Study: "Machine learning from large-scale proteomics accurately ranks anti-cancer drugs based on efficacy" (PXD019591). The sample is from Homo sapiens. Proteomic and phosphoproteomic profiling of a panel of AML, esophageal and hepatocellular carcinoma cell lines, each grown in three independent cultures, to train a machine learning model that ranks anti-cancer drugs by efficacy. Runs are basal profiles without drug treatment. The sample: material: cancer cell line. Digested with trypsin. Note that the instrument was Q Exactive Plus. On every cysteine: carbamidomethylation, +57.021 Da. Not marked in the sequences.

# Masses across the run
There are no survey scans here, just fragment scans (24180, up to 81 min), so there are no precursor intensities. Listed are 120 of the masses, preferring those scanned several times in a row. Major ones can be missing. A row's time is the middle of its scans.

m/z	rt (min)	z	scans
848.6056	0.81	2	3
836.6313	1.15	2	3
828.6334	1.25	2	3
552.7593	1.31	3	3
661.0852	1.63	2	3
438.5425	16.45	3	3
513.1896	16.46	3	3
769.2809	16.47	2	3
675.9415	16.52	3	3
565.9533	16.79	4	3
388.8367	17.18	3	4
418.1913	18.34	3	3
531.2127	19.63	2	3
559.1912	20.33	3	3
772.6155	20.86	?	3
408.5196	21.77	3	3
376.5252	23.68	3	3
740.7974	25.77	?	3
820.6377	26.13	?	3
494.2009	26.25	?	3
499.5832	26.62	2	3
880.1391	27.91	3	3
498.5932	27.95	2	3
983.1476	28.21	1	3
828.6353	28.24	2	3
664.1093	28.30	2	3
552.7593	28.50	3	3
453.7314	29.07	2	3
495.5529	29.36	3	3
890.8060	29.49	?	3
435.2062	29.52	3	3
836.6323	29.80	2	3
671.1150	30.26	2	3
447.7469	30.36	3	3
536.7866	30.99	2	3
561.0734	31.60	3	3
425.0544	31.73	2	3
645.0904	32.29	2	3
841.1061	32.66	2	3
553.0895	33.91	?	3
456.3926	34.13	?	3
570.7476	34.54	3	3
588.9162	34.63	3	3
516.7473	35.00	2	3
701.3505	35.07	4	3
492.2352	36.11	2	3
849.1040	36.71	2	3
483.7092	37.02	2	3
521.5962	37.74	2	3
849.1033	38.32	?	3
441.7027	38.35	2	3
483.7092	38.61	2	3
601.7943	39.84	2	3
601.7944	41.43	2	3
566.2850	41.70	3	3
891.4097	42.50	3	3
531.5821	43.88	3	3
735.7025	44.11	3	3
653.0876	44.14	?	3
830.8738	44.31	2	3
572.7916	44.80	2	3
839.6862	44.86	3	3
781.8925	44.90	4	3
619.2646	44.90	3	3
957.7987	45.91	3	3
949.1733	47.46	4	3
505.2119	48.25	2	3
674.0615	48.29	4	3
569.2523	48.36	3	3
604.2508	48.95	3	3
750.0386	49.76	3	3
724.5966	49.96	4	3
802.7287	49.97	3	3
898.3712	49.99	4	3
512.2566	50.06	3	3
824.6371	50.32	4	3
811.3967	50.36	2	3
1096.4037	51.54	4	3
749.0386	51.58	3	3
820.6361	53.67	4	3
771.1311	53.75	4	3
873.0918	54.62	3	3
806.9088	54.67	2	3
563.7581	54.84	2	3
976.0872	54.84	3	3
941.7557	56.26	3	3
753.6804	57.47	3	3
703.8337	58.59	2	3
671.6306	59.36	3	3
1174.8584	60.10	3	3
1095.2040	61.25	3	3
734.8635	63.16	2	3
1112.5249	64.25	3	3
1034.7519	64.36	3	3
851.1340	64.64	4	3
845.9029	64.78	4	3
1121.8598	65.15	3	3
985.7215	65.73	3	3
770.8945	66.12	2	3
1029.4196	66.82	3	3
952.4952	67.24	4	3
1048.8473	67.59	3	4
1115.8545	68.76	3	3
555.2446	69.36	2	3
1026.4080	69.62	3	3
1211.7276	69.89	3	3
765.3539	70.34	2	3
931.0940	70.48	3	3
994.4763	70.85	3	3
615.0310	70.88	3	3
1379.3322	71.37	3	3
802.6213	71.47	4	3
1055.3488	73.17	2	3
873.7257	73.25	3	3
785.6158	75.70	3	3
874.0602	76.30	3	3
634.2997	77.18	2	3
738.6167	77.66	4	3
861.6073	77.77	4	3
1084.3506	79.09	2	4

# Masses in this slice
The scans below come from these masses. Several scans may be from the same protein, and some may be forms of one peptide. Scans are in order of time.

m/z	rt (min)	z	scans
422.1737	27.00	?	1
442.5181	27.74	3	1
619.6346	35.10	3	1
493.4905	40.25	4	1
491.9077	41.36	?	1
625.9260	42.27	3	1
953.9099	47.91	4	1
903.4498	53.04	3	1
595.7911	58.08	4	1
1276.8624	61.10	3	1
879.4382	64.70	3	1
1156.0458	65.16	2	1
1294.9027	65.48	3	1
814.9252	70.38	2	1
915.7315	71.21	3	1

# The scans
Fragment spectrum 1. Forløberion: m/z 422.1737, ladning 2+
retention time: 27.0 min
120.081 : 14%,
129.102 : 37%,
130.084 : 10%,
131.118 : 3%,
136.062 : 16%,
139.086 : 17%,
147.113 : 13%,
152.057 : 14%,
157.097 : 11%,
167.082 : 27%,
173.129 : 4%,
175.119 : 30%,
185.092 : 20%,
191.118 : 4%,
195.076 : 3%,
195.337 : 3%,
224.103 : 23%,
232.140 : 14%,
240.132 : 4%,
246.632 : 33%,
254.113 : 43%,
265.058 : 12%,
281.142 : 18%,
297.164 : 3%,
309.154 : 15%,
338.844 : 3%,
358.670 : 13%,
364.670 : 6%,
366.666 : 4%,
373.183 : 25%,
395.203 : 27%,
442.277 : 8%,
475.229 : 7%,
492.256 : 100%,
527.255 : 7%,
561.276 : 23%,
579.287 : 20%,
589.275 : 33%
Putative IDs:
  SPS[Phospho]PYGR: uncertain, 50%
  S[Phospho]PSPYGR: uncertain, 50%
Too few site-determining ions to place the modification firmly.
Source protein: Cyclin-dependent kinase 12 (CDK12, Q9NYV4)
Peak annotations (first sequence): y1 = 175.119, y2 = 232.140, y3 = 395.203, y4 = 492.256, y4++ = 246.632, b2 = 185.092, y4-NH3 = 475.229, y5-H3PO4 = 561.276, y5-H3PO4++ = 281.142, b2-H2O = 167.082, b3-H3PO4 = 254.113, a2 = 157.097, prec-H3PO4++ = 373.183, internal PS[Phospho] = 265.058

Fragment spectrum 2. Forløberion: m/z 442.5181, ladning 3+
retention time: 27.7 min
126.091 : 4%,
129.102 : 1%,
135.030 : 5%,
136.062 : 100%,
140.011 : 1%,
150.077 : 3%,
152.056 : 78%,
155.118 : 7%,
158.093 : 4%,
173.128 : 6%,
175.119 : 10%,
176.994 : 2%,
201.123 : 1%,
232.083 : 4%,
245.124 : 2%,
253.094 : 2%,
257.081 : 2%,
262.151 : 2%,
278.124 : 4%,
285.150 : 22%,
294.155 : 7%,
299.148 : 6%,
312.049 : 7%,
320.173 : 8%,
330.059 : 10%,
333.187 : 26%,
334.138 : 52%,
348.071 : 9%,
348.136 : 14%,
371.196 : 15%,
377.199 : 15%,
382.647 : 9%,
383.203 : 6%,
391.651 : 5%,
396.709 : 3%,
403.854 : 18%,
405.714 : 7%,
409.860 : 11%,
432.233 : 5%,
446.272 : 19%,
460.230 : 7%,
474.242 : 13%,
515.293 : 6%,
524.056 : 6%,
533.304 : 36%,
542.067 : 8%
Putative IDs:
  S[Phospho]LHS[Phospho]AHSLASR: secure, 99%
Source protein: Protein transport protein Sec16A (SEC16A, O15027)
Peak annotations: y1 = 175.119, y2 = 262.151, y3 = 333.187, y4 = 446.272, y5 = 533.304, y1-NH3 = 158.093, y2-NH3 = 245.124, y5-H2O = 515.293, y8-H3PO4++ = 405.714, y9-H3PO4++ = 474.242, b3-H3PO4 = 320.173, b6-H3PO4++ = 348.136, b7-H3PO4++ = 391.651, a1 = 140.011, a2 = 253.094, prec-H3PO4+++ = 409.860

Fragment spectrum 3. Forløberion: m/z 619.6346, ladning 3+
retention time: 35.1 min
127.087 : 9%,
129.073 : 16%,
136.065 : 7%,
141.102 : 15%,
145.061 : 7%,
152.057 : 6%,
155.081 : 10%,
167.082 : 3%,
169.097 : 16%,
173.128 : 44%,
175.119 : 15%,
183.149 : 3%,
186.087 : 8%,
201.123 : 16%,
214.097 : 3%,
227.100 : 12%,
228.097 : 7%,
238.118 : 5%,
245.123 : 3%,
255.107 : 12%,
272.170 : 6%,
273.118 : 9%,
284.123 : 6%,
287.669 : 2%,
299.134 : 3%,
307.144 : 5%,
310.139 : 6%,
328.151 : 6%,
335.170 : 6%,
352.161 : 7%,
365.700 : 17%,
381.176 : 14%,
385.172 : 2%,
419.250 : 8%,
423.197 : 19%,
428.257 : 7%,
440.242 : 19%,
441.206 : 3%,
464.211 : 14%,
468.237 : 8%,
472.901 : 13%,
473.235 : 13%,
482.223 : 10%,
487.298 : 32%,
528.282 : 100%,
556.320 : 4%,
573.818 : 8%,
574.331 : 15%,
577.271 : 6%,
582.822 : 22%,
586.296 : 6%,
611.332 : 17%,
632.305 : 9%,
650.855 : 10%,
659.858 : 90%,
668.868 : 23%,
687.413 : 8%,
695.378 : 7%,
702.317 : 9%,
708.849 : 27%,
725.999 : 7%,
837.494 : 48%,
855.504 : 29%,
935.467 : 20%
Putative IDs:
  AGGSPAPGPET[Phospho]PAISPSKR: probable, 90%
  AGGSPAPGPETPAIS[Phospho]PSKR: outside chance, 10%
Too few site-determining ions to place the modification firmly.
Source protein: Deoxyuridine 5'-triphosphate nucleotidohydrolase, mitochondrial (DUT, P33316)
Peak annotations (first sequence): y1 = 175.119, y4 = 487.298, y5 = 574.331, y5++ = 287.669, y6 = 687.413, y8 = 855.504, y8++ = 428.257, y13++ = 708.849, b3 = 186.087, b4 = 273.118, b6 = 441.206, y5-H2O = 556.320, y8-H2O = 837.494, y8-H2O++ = 419.250, y11-H3PO4++ = 582.822, y12-H3PO4++ = 611.332, y13-H3PO4++ = 659.858, y14-H3PO4++ = 695.378, b4-H2O = 255.107, b5-H2O = 352.161, b6-H2O = 423.197, b8-H2O = 577.271, a4 = 245.123, internal PG-CO = 127.087, internal PA-CO = 141.102, internal GS = 145.061, internal PG = 155.081, internal PA = 169.097, internal IS-CO = 173.128, internal IS = 201.123, internal GPE = 284.123, internal GGSP = 299.134, internal PGPE = 381.176

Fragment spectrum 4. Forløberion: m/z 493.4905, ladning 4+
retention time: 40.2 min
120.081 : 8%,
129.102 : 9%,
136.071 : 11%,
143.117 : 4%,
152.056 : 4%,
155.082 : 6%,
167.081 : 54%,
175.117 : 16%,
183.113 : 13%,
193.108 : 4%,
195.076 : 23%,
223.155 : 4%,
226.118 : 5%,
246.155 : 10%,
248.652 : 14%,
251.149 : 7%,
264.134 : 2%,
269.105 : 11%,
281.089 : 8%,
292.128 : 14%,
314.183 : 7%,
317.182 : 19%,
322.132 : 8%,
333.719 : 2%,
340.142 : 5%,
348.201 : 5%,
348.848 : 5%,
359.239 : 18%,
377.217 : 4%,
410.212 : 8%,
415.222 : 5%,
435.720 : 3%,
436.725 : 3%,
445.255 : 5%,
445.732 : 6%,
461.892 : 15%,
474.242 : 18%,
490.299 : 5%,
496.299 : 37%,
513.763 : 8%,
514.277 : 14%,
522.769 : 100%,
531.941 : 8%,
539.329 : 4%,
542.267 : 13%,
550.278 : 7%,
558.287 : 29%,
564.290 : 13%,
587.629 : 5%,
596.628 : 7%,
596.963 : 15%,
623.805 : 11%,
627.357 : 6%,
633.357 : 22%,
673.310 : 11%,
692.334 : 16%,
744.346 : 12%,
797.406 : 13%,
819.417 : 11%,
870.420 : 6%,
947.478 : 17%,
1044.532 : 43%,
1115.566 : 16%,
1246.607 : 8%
Putative IDs:
  LS[Phospho]PPLHMAPGAGEHHLAR: secure, 99%
Source protein: RNA-binding protein MEX3B (MEX3B, Q6ZN04)
Peak annotations: y1 = 175.117, y2 = 246.155, y3 = 359.239, y4 = 496.299, y4++ = 248.652, y5 = 633.357, y5++ = 317.182, y7 = 819.417, y7++ = 410.212, y8++ = 445.732, y9 = 947.478, y9++ = 474.242, y10 = 1044.532, y10++ = 522.769, y10+++ = 348.848, y11 = 1115.566, y11++ = 558.287, y12 = 1246.607, y12++ = 623.805, y13++ = 692.334, y13+++ = 461.892, y15++ = 797.406, y15+++ = 531.941, y16+++ = 564.290, b2 = 281.089, y8-H2O++ = 436.725, y10-H2O++ = 513.763, b2-H3PO4 = 183.113, b4-H3PO4 = 377.217, b5-H3PO4 = 490.299, b6-H3PO4 = 627.357, b6-H3PO4++ = 314.183, b8-H3PO4++ = 415.222, internal PG = 155.082, internal LH-CO = 223.155, internal APG = 226.118, internal LH = 251.149, internal HM = 269.105, internal HMA = 340.142, internal PLH = 348.201, internal PPLH = 445.255, internal PLHMA = 550.278

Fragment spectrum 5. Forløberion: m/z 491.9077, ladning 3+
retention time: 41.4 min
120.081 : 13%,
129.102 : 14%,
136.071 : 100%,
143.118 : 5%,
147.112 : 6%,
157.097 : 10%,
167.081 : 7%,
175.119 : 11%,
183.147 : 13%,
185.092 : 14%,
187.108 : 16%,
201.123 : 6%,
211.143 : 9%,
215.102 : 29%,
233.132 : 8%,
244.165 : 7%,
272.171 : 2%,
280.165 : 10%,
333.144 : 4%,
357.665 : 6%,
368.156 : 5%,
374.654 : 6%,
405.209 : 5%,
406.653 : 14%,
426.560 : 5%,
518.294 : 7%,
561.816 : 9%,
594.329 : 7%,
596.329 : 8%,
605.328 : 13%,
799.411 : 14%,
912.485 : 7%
Putative IDs:
  SPS[Phospho]PLLGHSLGNSK: probable, 95%
Source protein: Microtubule-associated serine/threonine-protein kinase 4 (MAST4, O15021)
Peak annotations: y1 = 147.112, y4 = 405.209, y5 = 518.294, y6 = 605.328, y8 = 799.411, y9 = 912.485, y11++ = 561.816, b2 = 185.092, y1-H2O = 129.102, y12-H3PO4++ = 596.329, b2-H2O = 167.081, a2 = 157.097

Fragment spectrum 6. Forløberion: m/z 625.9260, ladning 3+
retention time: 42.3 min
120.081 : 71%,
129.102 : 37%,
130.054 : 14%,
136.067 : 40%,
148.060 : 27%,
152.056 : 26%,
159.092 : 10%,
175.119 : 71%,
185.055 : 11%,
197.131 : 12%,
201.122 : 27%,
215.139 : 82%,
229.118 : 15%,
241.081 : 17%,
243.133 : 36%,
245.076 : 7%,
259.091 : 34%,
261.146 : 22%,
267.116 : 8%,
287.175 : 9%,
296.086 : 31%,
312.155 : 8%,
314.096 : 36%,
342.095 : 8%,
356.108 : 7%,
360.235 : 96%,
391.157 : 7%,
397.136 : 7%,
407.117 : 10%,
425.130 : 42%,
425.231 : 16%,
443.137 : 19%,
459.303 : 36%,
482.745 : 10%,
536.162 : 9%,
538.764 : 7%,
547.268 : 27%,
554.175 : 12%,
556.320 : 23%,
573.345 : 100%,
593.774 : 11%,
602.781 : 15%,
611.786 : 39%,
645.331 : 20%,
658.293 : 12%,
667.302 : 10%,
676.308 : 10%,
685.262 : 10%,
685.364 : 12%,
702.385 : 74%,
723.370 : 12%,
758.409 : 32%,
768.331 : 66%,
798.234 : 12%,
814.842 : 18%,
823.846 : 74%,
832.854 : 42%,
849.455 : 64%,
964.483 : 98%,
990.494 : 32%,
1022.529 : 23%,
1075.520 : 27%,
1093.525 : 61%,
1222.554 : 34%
Putative IDs:
  IES[Phospho]DEEEDFENVGKVG: probable, 90%
Source protein: Remodeling and spacing factor 1 (RSF1, Q96T23)
Peak annotations: y5 = 459.303, y6 = 573.345, y6++ = 287.175, y7 = 702.385, y8 = 849.455, y8++ = 425.231, y9 = 964.483, y9++ = 482.745, y10 = 1093.525, y10++ = 547.268, y11++ = 611.786, y12++ = 676.308, b2 = 243.133, y6-NH3 = 556.320, y7-NH3 = 685.364, y10-H2O = 1075.520, y11-H2O++ = 602.781, y12-H2O++ = 667.302, y14-H3PO4++ = 768.331, y15-H3PO4++ = 832.854, b3-H3PO4 = 312.155, a2 = 215.139, Imm-F = 120.081

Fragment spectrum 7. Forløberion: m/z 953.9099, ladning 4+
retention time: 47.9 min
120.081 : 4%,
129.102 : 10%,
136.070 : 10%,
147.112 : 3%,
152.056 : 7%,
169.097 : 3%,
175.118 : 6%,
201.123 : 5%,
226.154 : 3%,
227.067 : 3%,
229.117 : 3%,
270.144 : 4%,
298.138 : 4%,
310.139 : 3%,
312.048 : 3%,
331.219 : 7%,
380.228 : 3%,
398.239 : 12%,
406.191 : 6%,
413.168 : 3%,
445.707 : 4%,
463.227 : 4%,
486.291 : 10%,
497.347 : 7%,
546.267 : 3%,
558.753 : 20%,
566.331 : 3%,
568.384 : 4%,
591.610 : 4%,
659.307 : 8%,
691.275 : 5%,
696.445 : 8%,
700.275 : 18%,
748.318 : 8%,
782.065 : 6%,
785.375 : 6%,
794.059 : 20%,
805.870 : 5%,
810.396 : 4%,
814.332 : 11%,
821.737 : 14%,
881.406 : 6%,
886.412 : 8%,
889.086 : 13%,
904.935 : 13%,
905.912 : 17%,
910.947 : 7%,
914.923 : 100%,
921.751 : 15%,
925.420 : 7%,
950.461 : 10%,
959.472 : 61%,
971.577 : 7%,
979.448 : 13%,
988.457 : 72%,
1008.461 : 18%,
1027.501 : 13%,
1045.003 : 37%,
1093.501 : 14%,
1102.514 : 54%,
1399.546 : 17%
Putative IDs:
  KAALLAQY[Phospho]ADVTDEEDEADEKDDSGATTM[Oxidation]NIGSDK: uncertain, 50%
Source protein: Coiled-coil domain-containing protein 43 (CCDC43, Q96MW1), if the peptide is right
Peak annotations: y1 = 147.112, y4 = 406.191, y8 = 881.406, b5 = 497.347, b6 = 568.384, b7 = 696.445, b14++ = 785.375, y1-H2O = 129.102, y11-NH3 = 1093.501

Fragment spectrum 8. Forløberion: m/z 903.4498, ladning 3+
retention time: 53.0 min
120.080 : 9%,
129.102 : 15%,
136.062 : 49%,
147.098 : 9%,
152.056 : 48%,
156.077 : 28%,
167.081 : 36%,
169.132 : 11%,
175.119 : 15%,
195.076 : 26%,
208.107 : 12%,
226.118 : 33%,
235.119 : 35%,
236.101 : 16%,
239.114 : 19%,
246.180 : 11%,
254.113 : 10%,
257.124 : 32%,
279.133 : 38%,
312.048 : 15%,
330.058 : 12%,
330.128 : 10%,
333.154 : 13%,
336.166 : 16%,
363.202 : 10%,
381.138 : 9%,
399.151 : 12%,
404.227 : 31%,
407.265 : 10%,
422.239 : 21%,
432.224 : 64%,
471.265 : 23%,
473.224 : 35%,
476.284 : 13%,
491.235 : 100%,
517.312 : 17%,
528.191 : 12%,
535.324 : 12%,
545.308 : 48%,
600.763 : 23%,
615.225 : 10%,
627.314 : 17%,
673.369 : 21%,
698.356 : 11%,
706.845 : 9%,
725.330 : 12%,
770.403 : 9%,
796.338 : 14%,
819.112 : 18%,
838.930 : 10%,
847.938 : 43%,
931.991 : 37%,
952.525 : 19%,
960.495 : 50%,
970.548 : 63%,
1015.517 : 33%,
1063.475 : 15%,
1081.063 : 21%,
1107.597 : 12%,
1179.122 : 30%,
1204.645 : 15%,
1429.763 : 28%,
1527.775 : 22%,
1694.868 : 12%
Putative IDs:
  SS[Phospho]PPVLQGPAPAGFSQHPGLLVPHTH: uncertain, 55%
  S[Phospho]SPPVLQGPAPAGFSQHPGLLVPHTH: outside chance, 35%
Too few site-determining ions to place the modification firmly.
Source protein: Protein transport protein Sec16A (SEC16A, O15027)
Peak annotations (first sequence): y1 = 156.077, y2 = 257.124, y4 = 491.235, y9 = 970.548, y10 = 1107.597, y16 = 1694.868, y16++ = 847.938, y18++ = 931.991, y19++ = 960.495, y21++ = 1081.063, y23++ = 1179.122, y2-H2O = 239.114, y4-H2O = 473.224, y9-H2O = 952.525, y16-H2O++ = 838.930, y20-H2O++ = 1015.517, b3-H3PO4 = 254.113, internal GPA = 226.118, internal HP = 235.119, internal PHT = 336.166, internal PPVL = 407.265, internal PPVLQ = 535.324, Imm-F = 120.080

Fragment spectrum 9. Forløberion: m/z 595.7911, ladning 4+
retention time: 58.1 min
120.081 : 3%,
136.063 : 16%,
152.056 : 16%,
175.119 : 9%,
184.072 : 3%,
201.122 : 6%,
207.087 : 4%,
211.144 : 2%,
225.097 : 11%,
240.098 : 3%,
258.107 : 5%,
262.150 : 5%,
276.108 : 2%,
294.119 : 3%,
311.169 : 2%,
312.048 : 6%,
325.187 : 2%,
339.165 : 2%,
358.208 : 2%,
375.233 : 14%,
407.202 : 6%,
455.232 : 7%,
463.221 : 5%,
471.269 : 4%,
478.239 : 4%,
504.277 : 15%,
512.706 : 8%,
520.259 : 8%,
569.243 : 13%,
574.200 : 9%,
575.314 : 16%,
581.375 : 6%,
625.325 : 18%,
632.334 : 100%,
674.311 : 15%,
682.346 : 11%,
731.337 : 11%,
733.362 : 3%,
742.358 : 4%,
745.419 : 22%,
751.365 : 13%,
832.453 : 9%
Putative IDs:
  HSS[Phospho]IS[Phospho]PVRLPLNSSLGAELSR: probable, 90%
  HS[Phospho]SIS[Phospho]PVRLPLNSSLGAELSR: outside chance, 10%
Too few site-determining ions to place the modification firmly.
Source protein: Cyclin-dependent kinase 12 (CDK12, Q9NYV4)
Peak annotations (first sequence): y1 = 175.119, y2 = 262.150, y3 = 375.233, y4 = 504.277, y5 = 575.314, y6 = 632.334, y7 = 745.419, y8 = 832.453, b2 = 225.097, b8++ = 512.706, b9++ = 569.243, b11++ = 674.311, b12++ = 731.337, y3-NH3 = 358.208, b2-H2O = 207.087, b3-H3PO4 = 294.119, b4-H3PO4 = 407.202, b5-H3PO4 = 574.200, b9-H3PO4++ = 520.259, b11-H3PO4++ = 625.325, b12-H3PO4++ = 682.346, internal SL = 201.122, internal LP = 211.144, internal GAE-H2O = 240.098, internal GAE = 258.107, internal PLN = 325.187

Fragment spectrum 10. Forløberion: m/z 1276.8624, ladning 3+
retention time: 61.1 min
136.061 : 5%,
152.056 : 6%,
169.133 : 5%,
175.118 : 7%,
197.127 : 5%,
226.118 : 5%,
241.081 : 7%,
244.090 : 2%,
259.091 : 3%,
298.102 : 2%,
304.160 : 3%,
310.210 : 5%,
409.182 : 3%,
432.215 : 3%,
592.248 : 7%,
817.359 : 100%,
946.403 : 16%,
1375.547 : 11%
Putative IDs:
  WT[Phospho]PVIVSNSVVSEEEEEEAEEGENEEPQCQER at M+1: outside chance, 25%
  WTPVIVS[Phospho]NSVVSEEEEEEAEEGENEEPQCQER at M+1: outside chance, 10%
  WTPVIVSNS[Phospho]VVSEEEEEEAEEGENEEPQCQER at M+1: outside chance, 10%
  WTPVIVSNSVVS[Phospho]EEEEEEAEEGENEEPQCQER at M+1: outside chance, 10%
Too few site-determining ions to place the modification firmly.
Source protein: Histone acetyltransferase KAT6A (KAT6A, Q92794), if the peptide is right
Peak annotations (first sequence): y1 = 175.118, y2 = 304.160, y3 = 432.215, y4 = 592.248, y6 = 817.359, y6++ = 409.182, y7 = 946.403, y11 = 1375.547, internal PV-CO = 169.133, internal PV = 197.127, internal PQ = 226.118, internal EE-H2O = 241.081, internal EN = 244.090, internal EE = 259.091, internal PVI = 310.210

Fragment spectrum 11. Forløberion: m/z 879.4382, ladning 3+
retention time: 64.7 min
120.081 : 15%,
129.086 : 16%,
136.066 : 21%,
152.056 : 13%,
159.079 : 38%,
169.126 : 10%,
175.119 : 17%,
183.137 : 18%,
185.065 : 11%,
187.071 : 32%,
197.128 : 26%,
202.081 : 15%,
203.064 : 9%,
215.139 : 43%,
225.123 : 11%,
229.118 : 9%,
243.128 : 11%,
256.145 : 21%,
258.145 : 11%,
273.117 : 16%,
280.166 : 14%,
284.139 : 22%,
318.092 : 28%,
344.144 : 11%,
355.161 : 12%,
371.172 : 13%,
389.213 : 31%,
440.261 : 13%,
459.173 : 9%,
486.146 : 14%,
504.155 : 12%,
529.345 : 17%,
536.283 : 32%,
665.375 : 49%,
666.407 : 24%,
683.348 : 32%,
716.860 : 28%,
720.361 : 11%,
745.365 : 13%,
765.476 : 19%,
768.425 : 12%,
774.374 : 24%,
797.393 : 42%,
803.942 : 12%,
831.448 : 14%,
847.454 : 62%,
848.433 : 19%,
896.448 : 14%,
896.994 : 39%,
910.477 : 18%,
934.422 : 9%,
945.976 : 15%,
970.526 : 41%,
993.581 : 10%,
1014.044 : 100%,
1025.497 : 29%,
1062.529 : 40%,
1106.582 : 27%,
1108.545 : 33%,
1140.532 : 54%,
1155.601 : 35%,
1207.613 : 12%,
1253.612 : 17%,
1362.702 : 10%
Putative IDs:
  IDPWSFVSAGPRPSPLPS[Phospho]PQPAPR: probable, 85%
  IDPWSFVSAGPRPS[Phospho]PLPSPQPAPR: outside chance, 5%
Too few site-determining ions to place the modification firmly.
Source protein: Mitogen-activated protein kinase kinase kinase 11 (MAP3K11, Q16584)
Peak annotations (first sequence): y1 = 175.119, y4 = 440.261, y6 = 665.375, y17++ = 896.448, y18++ = 945.976, b2 = 229.118, y8-H3PO4 = 831.448, y15-H3PO4++ = 768.425, y16-H3PO4++ = 803.942, y17-H3PO4++ = 847.454, y18-H3PO4++ = 896.994, y19-H3PO4++ = 970.526, y20-H3PO4++ = 1014.044, y22-H3PO4++ = 1155.601, internal VSA = 258.145, internal PWS = 371.172, Imm-F = 120.081

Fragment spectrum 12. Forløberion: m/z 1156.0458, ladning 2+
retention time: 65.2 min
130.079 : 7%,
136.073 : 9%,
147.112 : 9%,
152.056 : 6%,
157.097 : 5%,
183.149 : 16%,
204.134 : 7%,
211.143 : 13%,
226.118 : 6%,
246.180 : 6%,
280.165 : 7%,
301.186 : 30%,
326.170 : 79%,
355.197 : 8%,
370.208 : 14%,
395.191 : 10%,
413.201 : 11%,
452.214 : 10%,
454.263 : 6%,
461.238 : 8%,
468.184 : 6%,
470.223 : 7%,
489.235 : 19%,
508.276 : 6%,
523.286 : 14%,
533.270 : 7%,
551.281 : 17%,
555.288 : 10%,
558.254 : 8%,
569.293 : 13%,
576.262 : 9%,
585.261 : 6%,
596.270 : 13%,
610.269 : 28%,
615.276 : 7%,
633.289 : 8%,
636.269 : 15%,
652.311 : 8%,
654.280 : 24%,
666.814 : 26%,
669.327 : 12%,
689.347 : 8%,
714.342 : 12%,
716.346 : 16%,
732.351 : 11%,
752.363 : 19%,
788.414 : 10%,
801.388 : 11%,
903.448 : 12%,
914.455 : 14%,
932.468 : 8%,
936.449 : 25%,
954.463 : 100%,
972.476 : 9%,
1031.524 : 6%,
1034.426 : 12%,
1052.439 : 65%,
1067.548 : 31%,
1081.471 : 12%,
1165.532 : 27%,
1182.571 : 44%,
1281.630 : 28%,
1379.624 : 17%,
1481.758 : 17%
Putative IDs:
  VGSPLDYSLVDLPSTNGQS[Phospho]PGK: secure, 99%
Source protein: Remodeling and spacing factor 1 (RSF1, Q96T23)
Peak annotations: y1 = 147.112, y2 = 204.134, y3 = 301.186, y4 = 468.184, y10 = 1052.439, y11 = 1165.532, y13 = 1379.624, b2 = 157.097, b5 = 454.263, b6 = 569.293, b7 = 732.351, b9 = 932.468, b10 = 1031.524, y4-H3PO4 = 370.208, y6-H3PO4 = 555.288, y7-H3PO4 = 669.327, y10-H3PO4 = 954.463, y10-H2O = 1034.426, y11-H3PO4 = 1067.548, y12-H3PO4 = 1182.571, y13-H3PO4 = 1281.630, y15-H3PO4 = 1481.758, b3-H2O = 226.118, b6-H2O = 551.281, b7-H2O = 714.342, b9-H2O = 914.455, internal PL-CO = 183.149, internal PL = 211.143, internal PLD = 326.170, internal GSPL = 355.197, internal SPLD = 413.201, internal PLDY = 489.235, internal PLDYS = 576.262, internal PSTNGQ = 585.261, internal PLDYSL = 689.347

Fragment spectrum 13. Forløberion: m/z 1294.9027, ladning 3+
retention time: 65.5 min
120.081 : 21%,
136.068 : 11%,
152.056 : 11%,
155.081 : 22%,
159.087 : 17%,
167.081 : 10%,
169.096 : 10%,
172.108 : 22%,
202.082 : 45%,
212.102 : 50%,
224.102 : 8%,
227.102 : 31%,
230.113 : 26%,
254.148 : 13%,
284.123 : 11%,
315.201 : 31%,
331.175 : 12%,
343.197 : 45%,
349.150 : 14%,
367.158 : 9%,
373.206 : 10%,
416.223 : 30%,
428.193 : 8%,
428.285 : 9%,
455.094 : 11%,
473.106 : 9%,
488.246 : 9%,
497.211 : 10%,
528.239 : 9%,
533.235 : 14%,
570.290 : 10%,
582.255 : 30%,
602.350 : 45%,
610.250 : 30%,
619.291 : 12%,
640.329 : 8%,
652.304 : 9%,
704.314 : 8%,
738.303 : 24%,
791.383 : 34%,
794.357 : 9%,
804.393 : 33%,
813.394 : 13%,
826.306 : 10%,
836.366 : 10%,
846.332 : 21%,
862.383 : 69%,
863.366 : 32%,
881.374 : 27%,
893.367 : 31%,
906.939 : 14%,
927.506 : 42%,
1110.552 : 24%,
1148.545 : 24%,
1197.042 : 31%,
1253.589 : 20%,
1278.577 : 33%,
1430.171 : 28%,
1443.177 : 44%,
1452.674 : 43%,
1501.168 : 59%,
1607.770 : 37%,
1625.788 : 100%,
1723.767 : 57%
Putative IDs:
  SNFSSGPGFPEYGYPADTVWPAMEQVSSRPTS[Phospho]PEK: uncertain, 50%
  SNFSSGPGFPEYGYPADTVWPAMEQVSSRPT[Phospho]SPEK: outside chance, 5%
Too few site-determining ions to place the modification firmly.
Source protein: Protein transport protein Sec16A (SEC16A, O15027), if the peptide is right
Peak annotations (first sequence): y3 = 373.206, y6 = 738.303, y15 = 1723.767, y15++ = 862.383, y21++ = 1197.042, y22++ = 1278.577, b2 = 202.082, b3 = 349.150, b9 = 881.374, y6-H3PO4 = 640.329, y12-NH3++ = 704.314, y15-H3PO4 = 1625.788, y15-H3PO4++ = 813.394, y26-H3PO4++ = 1452.674, b9-H2O = 863.366, internal GPG = 212.102, internal PAD = 284.123, internal PEYGY = 610.250, Imm-F = 120.081

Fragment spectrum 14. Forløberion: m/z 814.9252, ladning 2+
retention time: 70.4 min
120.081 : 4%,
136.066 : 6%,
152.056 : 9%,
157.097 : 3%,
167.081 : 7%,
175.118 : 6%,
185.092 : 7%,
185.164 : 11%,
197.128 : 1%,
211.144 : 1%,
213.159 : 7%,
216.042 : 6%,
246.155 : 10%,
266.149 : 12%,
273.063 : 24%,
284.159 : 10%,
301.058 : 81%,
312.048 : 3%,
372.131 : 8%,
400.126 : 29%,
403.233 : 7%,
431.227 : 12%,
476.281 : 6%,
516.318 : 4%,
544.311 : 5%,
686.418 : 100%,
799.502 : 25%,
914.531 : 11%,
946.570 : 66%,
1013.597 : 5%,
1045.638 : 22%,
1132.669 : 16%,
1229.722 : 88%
Putative IDs:
  GY[Phospho]VPSVFIPISTIR: secure, 99%
Source protein: Signal transducer and activator of transcription 4 (STAT4, Q14765)
Peak annotations: y1 = 175.118, y4 = 476.281, y6 = 686.418, y7 = 799.502, y8 = 946.570, y9 = 1045.638, y10 = 1132.669, y11 = 1229.722, b2 = 301.058, b3 = 400.126, a2 = 273.063, a3 = 372.131, internal PS-CO = 157.097, internal PS-H2O = 167.081, internal PS = 185.092, internal VP = 197.128, internal IP = 211.144, internal VPS-H2O = 266.149, internal VPS = 284.159, internal PSVF = 431.227, internal PSVFI = 544.311, Imm-F = 120.081, Imm-Y(ph) = 216.042

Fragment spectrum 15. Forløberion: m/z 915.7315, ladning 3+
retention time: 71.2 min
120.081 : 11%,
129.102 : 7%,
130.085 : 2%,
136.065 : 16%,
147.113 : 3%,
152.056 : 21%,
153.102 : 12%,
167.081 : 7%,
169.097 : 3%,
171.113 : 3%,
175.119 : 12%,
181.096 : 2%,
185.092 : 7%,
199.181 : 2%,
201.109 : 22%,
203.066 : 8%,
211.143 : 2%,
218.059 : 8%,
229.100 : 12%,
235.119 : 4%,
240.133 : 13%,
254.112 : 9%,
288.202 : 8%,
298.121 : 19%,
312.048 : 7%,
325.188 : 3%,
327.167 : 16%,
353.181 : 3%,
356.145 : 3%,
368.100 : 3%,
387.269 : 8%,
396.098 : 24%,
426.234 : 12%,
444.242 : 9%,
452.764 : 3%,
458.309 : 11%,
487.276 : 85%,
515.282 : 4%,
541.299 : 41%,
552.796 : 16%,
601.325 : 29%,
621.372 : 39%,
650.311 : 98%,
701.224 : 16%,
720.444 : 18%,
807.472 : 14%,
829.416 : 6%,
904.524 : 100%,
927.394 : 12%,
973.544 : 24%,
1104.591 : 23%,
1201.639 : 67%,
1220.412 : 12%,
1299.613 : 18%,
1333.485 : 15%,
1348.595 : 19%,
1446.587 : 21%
Putative IDs:
  SDSTEPHS[Phospho]PSDLLPMS[Phospho]PSVYAVLR: outside chance, 35%
  SDS[Phospho]TEPHSPSDLLPMS[Phospho]PSVYAVLR: outside chance, 30%
  SDST[Phospho]EPHSPSDLLPMS[Phospho]PSVYAVLR: outside chance, 25%
Too few site-determining ions to place the modification firmly.
Source protein: Signal transducer and activator of transcription 4 (STAT4, Q14765)
Peak annotations (first sequence): y1 = 175.119, y2 = 288.202, y3 = 387.269, y4 = 458.309, y5 = 621.372, y6 = 720.444, y7 = 807.472, y8 = 904.524, y8++ = 452.764, y11 = 1299.613, y11++ = 650.311, b2 = 203.066, b11 = 1220.412, b12 = 1333.485, b13 = 1446.587, y9-H3PO4 = 973.544, y9-H3PO4++ = 487.276, y10-H3PO4 = 1104.591, y10-H3PO4++ = 552.796, y11-H3PO4 = 1201.639, y11-H3PO4++ = 601.325, b13-H3PO4 = 1348.595, internal PS-H2O = 167.081, internal AV = 171.113, internal PS = 185.092, internal LP = 211.143, internal PM = 229.100, internal PH = 235.119, internal PMS[Phospho] = 396.098, internal PHS[Phospho]PSD = 701.224

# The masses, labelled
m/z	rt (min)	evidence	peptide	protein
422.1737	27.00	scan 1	SPS[Phospho]PYGR (site uncertain)	CDK12
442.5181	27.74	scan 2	S[Phospho]LHS[Phospho]AHSLASR	SEC16A
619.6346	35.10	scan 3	AGGSPAPGPET[Phospho]PAISPSKR (site uncertain)	DUT
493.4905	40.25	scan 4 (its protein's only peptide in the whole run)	LS[Phospho]PPLHMAPGAGEHHLAR	MEX3B (rests on one peptide)
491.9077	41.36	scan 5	SPS[Phospho]PLLGHSLGNSK	MAST4
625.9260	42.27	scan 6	IES[Phospho]DEEEDFENVGKVG	RSF1
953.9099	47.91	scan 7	KAALLAQY[Phospho]ADVTDEEDEADEKDDSGATTM[Oxidation]NIGSDK (uncertain)	CCDC43, if the peptide is right
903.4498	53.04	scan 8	SS[Phospho]PPVLQGPAPAGFSQHPGLLVPHTH (site uncertain)	SEC16A
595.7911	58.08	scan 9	HSS[Phospho]IS[Phospho]PVRLPLNSSLGAELSR (site uncertain)	CDK12
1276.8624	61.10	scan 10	WT[Phospho]PVIVSNSVVSEEEEEEAEEGENEEPQCQER at M+1 (only a guess)	KAT6A, if the peptide is right
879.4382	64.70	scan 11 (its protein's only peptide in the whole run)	IDPWSFVSAGPRPSPLPS[Phospho]PQPAPR (site uncertain)	MAP3K11 (rests on one peptide)
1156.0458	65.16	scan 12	VGSPLDYSLVDLPSTNGQS[Phospho]PGK	RSF1
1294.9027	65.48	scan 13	SNFSSGPGFPEYGYPADTVWPAMEQVSSRPTS[Phospho]PEK (uncertain)	SEC16A, if the peptide is right
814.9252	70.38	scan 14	GY[Phospho]VPSVFIPISTIR	STAT4
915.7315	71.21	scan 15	SDSTEPHS[Phospho]PSDLLPMS[Phospho]PSVYAVLR (site uncertain)	STAT4

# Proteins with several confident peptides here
- Scans 1 and 9: 2 peptides of Cyclin-dependent kinase 12 (CDK12, Q9NYV4). These scans cover residues 323-329 and 381-401 of its 1490 residues.
- Scans 2 and 8: 2 peptides of Protein transport protein Sec16A (SEC16A, O15027). These scans cover residues 73-98 and 1356-1366 of its 2357 residues. Scan 13 may belong here too.
- Scans 6 and 12: 2 peptides of Remodeling and spacing factor 1 (RSF1, Q96T23). These scans cover residues 1343-1378 of its 1441 residues.
- Scans 14 and 15: 2 peptides of Signal transducer and activator of transcription 4 (STAT4, Q14765). These scans cover residues 692-729 of its 748 residues.